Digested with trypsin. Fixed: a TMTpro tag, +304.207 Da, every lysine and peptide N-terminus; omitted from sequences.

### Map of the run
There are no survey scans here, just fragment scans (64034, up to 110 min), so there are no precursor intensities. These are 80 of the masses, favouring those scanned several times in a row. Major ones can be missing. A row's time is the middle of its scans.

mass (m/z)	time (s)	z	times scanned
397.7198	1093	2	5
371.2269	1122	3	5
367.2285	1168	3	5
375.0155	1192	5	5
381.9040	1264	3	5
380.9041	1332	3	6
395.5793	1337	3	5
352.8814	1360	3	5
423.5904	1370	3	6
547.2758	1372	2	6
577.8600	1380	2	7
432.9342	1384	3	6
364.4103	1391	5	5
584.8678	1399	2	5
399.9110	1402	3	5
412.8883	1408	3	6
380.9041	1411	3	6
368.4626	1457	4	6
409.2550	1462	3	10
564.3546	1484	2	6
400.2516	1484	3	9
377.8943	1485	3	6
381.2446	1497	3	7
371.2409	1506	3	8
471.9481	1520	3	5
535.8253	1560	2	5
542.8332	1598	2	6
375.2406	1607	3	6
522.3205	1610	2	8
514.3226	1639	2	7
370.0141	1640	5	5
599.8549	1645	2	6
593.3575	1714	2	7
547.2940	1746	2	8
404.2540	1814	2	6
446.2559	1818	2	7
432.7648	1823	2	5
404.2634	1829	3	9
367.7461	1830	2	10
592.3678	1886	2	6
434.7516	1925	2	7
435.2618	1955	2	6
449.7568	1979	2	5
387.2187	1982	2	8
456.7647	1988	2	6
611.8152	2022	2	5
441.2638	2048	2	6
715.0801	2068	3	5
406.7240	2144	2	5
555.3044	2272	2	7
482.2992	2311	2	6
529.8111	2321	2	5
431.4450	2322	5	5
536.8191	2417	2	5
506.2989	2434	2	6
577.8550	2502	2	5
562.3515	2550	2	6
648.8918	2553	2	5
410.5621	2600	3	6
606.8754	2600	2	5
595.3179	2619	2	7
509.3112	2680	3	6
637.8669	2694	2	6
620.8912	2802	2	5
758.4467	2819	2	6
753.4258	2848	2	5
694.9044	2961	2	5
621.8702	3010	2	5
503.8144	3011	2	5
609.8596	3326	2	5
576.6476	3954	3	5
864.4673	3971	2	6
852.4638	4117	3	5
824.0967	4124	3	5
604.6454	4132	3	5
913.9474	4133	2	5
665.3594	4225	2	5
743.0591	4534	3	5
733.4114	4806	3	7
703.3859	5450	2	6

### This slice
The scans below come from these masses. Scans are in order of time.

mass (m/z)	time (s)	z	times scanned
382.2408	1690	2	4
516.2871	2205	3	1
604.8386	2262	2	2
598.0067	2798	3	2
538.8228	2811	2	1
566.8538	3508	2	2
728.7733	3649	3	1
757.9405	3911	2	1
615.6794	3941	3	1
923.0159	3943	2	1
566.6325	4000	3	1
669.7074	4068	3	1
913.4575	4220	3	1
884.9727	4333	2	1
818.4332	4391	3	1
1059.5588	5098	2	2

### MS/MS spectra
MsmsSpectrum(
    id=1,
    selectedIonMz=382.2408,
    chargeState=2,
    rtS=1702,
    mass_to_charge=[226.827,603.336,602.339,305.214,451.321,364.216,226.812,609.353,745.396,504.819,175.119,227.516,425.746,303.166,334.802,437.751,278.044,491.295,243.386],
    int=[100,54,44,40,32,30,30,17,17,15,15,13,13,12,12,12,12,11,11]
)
Potential peptides: unidentified

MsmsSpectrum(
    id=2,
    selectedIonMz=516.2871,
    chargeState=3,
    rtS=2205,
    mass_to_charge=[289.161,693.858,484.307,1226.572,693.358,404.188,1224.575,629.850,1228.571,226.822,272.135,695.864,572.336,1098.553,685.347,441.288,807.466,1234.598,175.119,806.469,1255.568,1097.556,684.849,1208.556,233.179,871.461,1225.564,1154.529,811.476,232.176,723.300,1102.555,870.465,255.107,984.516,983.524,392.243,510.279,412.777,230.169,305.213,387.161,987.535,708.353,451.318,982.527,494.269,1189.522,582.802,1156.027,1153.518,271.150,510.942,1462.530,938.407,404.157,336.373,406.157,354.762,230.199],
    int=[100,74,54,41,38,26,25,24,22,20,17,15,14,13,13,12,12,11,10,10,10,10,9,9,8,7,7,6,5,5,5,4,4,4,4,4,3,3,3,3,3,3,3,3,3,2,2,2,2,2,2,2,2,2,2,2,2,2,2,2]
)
Potential peptides:
1. SKGFDDNR [99%]
What each peak is: y1 = 175.119, y2-H2O = 271.150, y2-NH3 = 272.135, y2 = 289.161, cleaved tag = 305.213, y3-NH3 = 387.161, b1 = 392.243, y3 = 404.188, b2^2 = 412.777, b3^2 = 441.288, precursor-H2O^3 = 510.279, b5^2 = 572.336, b6^2 = 629.850, y6 = 723.300

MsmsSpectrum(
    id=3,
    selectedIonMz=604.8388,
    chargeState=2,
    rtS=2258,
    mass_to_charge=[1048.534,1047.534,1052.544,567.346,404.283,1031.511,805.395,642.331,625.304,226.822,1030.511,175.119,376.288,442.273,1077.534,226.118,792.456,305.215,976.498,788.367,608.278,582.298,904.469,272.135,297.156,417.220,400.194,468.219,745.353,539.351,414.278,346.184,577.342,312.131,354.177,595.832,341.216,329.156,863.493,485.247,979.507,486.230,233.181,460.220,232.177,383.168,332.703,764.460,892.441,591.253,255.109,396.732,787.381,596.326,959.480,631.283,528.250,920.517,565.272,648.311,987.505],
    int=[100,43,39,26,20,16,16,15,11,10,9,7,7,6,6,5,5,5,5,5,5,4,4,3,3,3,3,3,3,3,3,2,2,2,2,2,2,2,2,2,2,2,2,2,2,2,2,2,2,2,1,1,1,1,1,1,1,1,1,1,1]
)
Potential peptides:
1. VYPQAGNR [99%]
What each peak is: y1 = 175.119, y2-NH3 = 272.135, internal PQA = 297.156, cleaved tag = 305.215, y3-NH3 = 329.156, y3 = 346.184, internal PQAG = 354.177, a1 = 376.288, y4-NH3 = 400.194, b1 = 404.283, y4 = 417.220, internal YPQA = 460.220, internal PQAGN = 468.219, y5-NH3 = 528.250, a2 = 539.351, b2 = 567.346, precursor-H2O^2 = 595.832, precursor-NH3^2 = 596.326, y6-NH3 = 625.304, y6 = 642.331, a4 = 764.460, y7-NH3 = 788.367, b4 = 792.456, y7 = 805.395, b5 = 863.493, b6 = 920.517

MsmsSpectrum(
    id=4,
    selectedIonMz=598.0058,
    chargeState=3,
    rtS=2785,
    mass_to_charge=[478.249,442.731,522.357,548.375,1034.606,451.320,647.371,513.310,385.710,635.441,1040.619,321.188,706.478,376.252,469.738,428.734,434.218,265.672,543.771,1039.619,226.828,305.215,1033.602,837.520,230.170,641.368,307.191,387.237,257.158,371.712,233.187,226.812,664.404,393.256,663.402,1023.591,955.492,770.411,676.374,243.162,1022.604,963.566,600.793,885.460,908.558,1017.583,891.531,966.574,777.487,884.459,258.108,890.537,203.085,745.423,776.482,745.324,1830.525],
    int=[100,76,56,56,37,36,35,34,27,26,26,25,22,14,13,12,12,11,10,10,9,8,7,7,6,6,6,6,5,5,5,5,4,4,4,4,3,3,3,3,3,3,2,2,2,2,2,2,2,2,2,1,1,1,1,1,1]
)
Potential peptides:
1. AHQENAMAIAK [99%]
What each peak is: internal AM = 203.085, b2^2 = 257.158, internal QE = 258.108, cleaved tag = 305.215, b3^2 = 321.188, b1 = 376.252, b4^2 = 385.710, b5-NH3^2 = 434.218, b5^2 = 442.731, y1 = 451.320, b6-NH3^2 = 469.738, b6^2 = 478.249, b2 = 513.310, y2 = 522.357, b7^2 = 543.771, y3 = 635.441, b3 = 641.368, y4 = 706.478, b4 = 770.411, y5 = 837.520, b5 = 884.459, y6-NH3 = 891.531, y6 = 908.558, b6 = 955.492, y7 = 1022.604

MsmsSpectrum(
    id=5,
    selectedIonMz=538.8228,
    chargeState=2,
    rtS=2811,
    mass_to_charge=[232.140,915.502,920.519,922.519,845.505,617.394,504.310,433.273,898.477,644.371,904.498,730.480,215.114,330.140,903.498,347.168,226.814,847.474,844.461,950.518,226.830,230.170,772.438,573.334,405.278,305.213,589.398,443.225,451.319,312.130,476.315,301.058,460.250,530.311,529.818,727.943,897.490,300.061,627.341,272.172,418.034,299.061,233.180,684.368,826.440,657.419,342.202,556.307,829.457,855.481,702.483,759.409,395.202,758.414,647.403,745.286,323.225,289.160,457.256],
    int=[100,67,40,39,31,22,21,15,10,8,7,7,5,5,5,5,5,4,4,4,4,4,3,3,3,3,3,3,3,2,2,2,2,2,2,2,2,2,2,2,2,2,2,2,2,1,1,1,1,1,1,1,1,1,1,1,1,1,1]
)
Potential peptides:
1. QALLDGR [99%]
What each peak is: y2-NH3 = 215.114, y2 = 232.140, cleaved tag = 305.213, y3-NH3 = 330.140, internal LLD = 342.202, y3 = 347.168, a1 = 405.278, b1 = 433.273, y4-NH3 = 443.225, y4 = 460.250, a2 = 476.315, b2 = 504.310, precursor-H2O^2 = 529.818, precursor-NH3^2 = 530.311, y5-NH3 = 556.307, y5 = 573.334, a3 = 589.398, b3 = 617.394, y6-NH3 = 627.341, y6 = 644.371, a4 = 702.483, b4 = 730.480, b5 = 845.505

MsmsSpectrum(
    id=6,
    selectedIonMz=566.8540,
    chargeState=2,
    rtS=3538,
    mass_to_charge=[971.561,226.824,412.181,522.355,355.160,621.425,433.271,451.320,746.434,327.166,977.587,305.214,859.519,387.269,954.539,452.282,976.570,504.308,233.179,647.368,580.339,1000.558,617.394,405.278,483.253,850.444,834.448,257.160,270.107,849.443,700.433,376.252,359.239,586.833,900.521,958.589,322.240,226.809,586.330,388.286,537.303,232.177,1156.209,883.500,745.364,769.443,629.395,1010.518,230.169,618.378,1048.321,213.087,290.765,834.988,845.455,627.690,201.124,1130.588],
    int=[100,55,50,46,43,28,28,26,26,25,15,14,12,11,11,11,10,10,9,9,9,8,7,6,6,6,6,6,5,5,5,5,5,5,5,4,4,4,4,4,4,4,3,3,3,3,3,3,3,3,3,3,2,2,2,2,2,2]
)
Potential peptides:
1. QALELVR [99%]
What each peak is: y2-NH3 = 257.160, cleaved tag = 305.214, y3 = 387.269, a1 = 405.278, b1 = 433.271, b2 = 504.308, b3 = 617.394, y5 = 629.395, y6 = 700.433, b4 = 746.434, b5 = 859.519, b6 = 958.589

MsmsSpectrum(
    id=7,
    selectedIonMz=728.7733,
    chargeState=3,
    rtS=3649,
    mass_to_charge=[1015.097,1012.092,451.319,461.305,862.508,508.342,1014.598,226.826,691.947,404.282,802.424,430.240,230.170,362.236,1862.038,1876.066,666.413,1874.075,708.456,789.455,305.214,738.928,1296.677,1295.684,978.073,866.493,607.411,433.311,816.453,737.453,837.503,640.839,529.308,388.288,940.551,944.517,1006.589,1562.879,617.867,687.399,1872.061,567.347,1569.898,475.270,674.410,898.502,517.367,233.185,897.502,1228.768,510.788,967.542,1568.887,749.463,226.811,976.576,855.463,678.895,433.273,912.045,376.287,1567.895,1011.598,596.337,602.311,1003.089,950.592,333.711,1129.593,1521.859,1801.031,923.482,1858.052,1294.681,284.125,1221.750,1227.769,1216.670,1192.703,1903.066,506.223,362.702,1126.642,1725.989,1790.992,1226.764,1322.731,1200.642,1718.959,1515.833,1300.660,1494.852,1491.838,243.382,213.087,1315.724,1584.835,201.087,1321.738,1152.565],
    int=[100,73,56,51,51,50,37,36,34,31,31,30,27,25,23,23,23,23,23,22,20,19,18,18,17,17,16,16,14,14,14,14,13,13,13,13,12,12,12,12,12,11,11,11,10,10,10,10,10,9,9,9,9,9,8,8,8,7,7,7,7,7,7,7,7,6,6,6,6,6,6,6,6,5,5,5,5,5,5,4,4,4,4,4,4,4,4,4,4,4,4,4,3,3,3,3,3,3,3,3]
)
Potential peptides:
1. GVPEDKLETVGK [99%]
What each peak is: cleaved tag = 305.214, b1 = 362.236, a2 = 433.311, y1 = 451.319, b2 = 461.305, y2 = 508.342, y3 = 607.411, b6^2 = 617.867, b7^2 = 674.410, b4 = 687.399, y7^2 = 691.947, y4 = 708.456, b8^2 = 738.928, y8^2 = 749.463, b9^2 = 789.455, b5 = 802.424, y5 = 837.503, y10^2 = 862.508, y11^2 = 912.045, y6 = 950.592

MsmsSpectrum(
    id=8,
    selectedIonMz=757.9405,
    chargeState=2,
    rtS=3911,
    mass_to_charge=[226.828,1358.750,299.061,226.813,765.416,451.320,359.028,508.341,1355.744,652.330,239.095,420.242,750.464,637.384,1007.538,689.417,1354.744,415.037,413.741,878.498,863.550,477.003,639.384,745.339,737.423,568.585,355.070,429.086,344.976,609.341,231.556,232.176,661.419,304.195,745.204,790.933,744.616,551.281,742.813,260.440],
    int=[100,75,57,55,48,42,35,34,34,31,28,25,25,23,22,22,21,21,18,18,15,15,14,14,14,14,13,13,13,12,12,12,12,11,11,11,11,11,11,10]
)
Potential peptides:
1. DMTIIEGK [99%]
What each peak is: b1 = 420.242, y1 = 451.320, y2 = 508.341, b2 = 551.281, y3 = 637.384, b3 = 652.330, a4 = 737.423, y4 = 750.464, b4 = 765.416, y5 = 863.550, b5 = 878.498, b6 = 1007.538

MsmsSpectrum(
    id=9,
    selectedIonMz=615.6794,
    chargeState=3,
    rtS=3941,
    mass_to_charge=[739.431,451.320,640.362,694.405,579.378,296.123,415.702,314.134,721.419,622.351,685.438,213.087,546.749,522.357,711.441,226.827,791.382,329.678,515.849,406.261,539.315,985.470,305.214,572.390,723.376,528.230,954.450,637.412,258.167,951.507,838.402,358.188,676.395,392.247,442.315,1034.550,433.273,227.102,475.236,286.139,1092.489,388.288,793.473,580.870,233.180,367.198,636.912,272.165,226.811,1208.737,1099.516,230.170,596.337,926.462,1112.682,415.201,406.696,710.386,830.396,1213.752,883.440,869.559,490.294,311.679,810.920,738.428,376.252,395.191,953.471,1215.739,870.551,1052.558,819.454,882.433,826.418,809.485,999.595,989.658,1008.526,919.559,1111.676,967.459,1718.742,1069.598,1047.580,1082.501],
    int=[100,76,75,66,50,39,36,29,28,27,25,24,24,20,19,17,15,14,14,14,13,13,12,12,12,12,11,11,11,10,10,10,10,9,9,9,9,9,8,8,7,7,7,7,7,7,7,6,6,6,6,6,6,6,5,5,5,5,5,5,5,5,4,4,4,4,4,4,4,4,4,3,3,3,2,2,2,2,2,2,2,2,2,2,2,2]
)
Potential peptides:
1. SFTVPDTVDGAK [99%]
What each peak is: internal PD = 213.087, internal PDT-H2O = 296.123, cleaved tag = 305.214, internal PDT = 314.134, b1 = 392.247, y1 = 451.320, y2 = 522.357, internal PDTVD = 528.230, b2 = 539.315, y3 = 579.378, b3-H2O = 622.351, b3 = 640.362, y4-H2O = 676.395, y4 = 694.405, a4 = 711.441, b4-H2O = 721.419, b4 = 739.431, y5 = 793.473, b6 = 951.507, b7-H2O = 1034.550, b7 = 1052.558

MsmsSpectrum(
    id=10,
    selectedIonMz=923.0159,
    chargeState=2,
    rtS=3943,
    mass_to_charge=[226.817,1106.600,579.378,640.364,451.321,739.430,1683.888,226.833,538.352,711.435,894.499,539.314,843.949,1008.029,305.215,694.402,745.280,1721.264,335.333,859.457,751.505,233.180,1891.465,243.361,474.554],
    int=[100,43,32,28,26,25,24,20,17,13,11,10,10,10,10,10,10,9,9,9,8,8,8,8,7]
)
Same neutral mass as scan 9, at another charge and at about the same time. Shared peaks include scan 9's b2, b3, b4, y1, y3 and y4.
Potential peptides:
1. SFTVPDTVDGAK [99%]
What each peak is: cleaved tag = 305.215, y1 = 451.321, b2 = 539.314, y3 = 579.378, b3 = 640.364, y4 = 694.402, a4 = 711.435, b4 = 739.430, y8 = 1106.600

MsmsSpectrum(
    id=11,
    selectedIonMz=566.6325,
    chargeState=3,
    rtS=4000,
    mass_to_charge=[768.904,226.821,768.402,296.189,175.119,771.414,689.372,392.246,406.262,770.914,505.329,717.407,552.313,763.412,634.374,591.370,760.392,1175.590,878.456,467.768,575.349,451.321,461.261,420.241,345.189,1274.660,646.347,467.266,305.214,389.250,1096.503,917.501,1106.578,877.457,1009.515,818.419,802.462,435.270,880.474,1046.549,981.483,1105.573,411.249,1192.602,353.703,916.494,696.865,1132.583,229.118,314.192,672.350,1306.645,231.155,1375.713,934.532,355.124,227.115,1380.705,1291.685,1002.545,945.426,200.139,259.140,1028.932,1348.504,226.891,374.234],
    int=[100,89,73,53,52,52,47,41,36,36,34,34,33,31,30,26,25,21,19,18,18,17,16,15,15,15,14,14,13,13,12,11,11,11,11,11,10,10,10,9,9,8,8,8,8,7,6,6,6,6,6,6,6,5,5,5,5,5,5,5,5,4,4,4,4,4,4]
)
Potential peptides:
1. SPLDYEHYLTR [99%]
What each peak is: y1 = 175.119, y2-NH3 = 259.140, cleaved tag = 305.214, y5^2 = 345.189, y3 = 389.250, b1 = 392.246, y4 = 552.313, y5-NH3 = 672.350, y5 = 689.372, b4 = 717.407, y6 = 818.419, b5 = 880.474, y7 = 981.483, b6 = 1009.515, y8 = 1096.503, y10 = 1306.645
Likely also present: TVEENLDLFRR, charge 3, m/z 565.98; its peaks: b2 = 505.329, y4 = 591.370, b3 = 634.374, b4 = 763.412, b5 = 877.457, b7 = 1105.573

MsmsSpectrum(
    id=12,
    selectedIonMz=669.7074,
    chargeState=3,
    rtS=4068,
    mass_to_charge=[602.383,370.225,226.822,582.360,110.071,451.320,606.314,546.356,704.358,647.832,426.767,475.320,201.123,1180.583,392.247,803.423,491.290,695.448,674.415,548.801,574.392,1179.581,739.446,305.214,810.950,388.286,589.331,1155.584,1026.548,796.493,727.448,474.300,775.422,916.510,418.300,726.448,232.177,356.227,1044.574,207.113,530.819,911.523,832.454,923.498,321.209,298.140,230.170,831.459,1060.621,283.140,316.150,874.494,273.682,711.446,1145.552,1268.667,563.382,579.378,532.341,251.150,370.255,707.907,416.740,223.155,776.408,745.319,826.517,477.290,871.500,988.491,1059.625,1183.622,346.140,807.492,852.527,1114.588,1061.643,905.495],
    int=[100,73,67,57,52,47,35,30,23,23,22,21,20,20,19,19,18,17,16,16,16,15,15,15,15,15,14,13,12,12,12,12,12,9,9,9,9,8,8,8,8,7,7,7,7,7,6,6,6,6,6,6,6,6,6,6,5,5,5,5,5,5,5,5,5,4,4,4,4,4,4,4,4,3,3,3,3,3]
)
Potential peptides:
1. SPLHLEDDTIMK [99%]
What each peak is: H immonium = 110.071, internal LH-CO = 223.155, internal LH = 251.150, cleaved tag = 305.214, b4^2 = 370.225, b1 = 392.247, b5^2 = 426.767, y1 = 451.320, b6^2 = 491.290, b7^2 = 548.801, a3 = 574.392, y2 = 582.360, b3 = 602.383, b8^2 = 606.314, b9-H2O^2 = 647.832, y3 = 695.448, a4 = 711.446, b4 = 739.446, y4 = 796.493, b5 = 852.527, y5 = 911.523, y6 = 1026.548, y7 = 1155.584, y8 = 1268.667

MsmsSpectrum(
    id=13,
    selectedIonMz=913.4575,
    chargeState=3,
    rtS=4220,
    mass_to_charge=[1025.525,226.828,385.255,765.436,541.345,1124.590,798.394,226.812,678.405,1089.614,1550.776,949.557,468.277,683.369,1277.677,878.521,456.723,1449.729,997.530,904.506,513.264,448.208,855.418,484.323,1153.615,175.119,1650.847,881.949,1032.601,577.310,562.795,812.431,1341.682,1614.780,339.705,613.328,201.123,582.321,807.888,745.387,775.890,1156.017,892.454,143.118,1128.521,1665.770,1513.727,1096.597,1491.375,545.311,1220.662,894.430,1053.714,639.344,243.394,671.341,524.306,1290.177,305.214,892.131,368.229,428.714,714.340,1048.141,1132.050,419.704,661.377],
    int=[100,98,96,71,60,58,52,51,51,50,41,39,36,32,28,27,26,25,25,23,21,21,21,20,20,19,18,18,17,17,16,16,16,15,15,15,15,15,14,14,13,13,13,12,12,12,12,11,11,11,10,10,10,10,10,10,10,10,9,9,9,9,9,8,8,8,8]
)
Potential peptides:
1. YNTN(deam)GGIVTGDGMGM(ox)ALSHGVPLR [99%]
What each peak is: y1 = 175.119, internal VT = 201.123, cleaved tag = 305.214, y6^2 = 339.705, y3-NH3 = 368.229, y3 = 385.255, b1 = 468.277, y4 = 484.323, y5 = 541.345, y11-CH4SO^2 = 545.311, y11^2 = 577.310, b2 = 582.321, y13-CH4SO^2 = 639.344, y6-NH3 = 661.377, y13^2 = 671.341, y6 = 678.405, b3 = 683.369, y7 = 765.436, y16-CH4SO^2 = 775.890, b4 = 798.394, y16^2 = 807.888, b5 = 855.418, y8 = 878.521, b6-H2O = 894.430, y9 = 949.557, a7 = 997.530, b7 = 1025.525, y10-CH4SO = 1032.601, y11-CH4SO = 1089.614, y10 = 1096.597, b8 = 1124.590, y11 = 1153.615, y12-CH4SO = 1220.662, y13-CH4SO = 1277.677, y13 = 1341.682, y15-CH4SO = 1449.729, y15 = 1513.727, y16-CH4SO = 1550.776, y16 = 1614.780

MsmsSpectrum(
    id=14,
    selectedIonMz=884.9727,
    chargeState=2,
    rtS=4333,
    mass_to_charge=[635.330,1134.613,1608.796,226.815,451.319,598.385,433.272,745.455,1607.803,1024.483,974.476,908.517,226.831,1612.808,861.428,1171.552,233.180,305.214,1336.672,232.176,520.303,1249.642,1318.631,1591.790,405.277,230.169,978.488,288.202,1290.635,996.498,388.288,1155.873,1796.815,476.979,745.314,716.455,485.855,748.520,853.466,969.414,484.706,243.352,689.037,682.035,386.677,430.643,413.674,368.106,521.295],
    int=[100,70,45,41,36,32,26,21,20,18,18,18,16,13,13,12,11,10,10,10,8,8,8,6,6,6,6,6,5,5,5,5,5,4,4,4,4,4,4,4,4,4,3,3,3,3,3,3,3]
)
Potential peptides:
1. QSDPEYFFK [99%]
What each peak is: cleaved tag = 305.214, a1 = 405.277, b1 = 433.272, y1 = 451.319, b2 = 520.303, y2 = 598.385, b3 = 635.330, y3 = 745.455, b5 = 861.428, y4 = 908.517, a6 = 996.498, b6 = 1024.483, y6 = 1134.613, b7 = 1171.552, y7 = 1249.642, a8 = 1290.635, b8 = 1318.631, y8 = 1336.672

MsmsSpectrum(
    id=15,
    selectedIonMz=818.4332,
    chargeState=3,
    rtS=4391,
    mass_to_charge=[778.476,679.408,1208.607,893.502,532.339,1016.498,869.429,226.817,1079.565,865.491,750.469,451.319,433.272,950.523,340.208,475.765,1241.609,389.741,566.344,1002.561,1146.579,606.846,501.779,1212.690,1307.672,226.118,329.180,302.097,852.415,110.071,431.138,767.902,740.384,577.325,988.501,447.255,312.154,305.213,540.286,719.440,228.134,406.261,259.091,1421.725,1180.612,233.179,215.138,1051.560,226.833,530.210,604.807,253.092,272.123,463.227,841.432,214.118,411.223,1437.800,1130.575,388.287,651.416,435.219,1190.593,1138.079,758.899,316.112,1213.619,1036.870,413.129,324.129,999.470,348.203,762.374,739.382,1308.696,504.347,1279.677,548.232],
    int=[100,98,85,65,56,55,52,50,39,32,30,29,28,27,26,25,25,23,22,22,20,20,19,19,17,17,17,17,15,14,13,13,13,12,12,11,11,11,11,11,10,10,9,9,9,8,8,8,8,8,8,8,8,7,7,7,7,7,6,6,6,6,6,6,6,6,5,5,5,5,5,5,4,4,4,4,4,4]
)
Potential peptides:
1. TGNYEFPQPLHDALDK [99%]
What each peak is: H immonium = 110.071, cleaved tag = 305.213, internal HDA = 324.129, internal PLH = 348.203, b1 = 406.261, y1 = 451.319, internal PLHD = 463.227, y6^2 = 501.779, y2 = 566.344, b3 = 577.325, y8^2 = 606.846, b4 = 740.384, y4 = 750.469, a5 = 841.432, b12^2 = 852.415, y5 = 865.491, b5 = 869.429, a6 = 988.501, b6-NH3 = 999.470, b6 = 1016.498, y8 = 1212.690, a8 = 1213.619, b8 = 1241.609, y10 = 1437.800

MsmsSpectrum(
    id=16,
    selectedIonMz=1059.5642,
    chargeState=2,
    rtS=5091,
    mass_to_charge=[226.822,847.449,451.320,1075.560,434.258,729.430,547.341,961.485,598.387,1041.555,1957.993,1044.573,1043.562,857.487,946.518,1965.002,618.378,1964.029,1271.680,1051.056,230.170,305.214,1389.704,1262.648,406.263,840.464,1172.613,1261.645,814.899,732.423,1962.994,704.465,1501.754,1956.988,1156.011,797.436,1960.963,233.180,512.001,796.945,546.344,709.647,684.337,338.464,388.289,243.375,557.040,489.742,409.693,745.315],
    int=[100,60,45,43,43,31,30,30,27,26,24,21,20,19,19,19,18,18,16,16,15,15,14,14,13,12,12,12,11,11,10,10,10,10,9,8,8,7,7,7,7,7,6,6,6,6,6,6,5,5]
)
Potential peptides:
1. ELANDVEWQMFK [99%]
What each peak is: cleaved tag = 305.214, a1 = 406.263, b1 = 434.258, y1 = 451.320, b2 = 547.341, y2 = 598.387, b3 = 618.378, y3 = 729.430, b4 = 732.423, y4-NH3 = 840.464, b5 = 847.449, y4 = 857.487, b6 = 946.518, y5 = 1043.562, y5+i = 1044.573, precursor-NH3^2 = 1051.056, b7 = 1075.560, y6 = 1172.613, b8 = 1261.645, b8+i = 1262.648, y7 = 1271.680, b9 = 1389.704

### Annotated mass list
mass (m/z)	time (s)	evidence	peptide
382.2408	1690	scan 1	no label
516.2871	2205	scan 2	SKGFDDNR
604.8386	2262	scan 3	VYPQAGNR
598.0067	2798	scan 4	AHQENAMAIAK
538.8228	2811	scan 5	QALLDGR
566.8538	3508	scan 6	QALELVR
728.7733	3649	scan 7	GVPEDKLETVGK
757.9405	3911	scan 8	DMTIIEGK
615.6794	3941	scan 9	SFTVPDTVDGAK
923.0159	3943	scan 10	SFTVPDTVDGAK
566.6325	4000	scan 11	SPLDYEHYLTR
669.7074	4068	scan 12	SPLHLEDDTIMK
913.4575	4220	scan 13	YNTN(deam)GGIVTGDGMGM(ox)ALSHGVPLR
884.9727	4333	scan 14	QSDPEYFFK
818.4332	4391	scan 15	TGNYEFPQPLHDALDK
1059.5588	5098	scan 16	ELANDVEWQMFK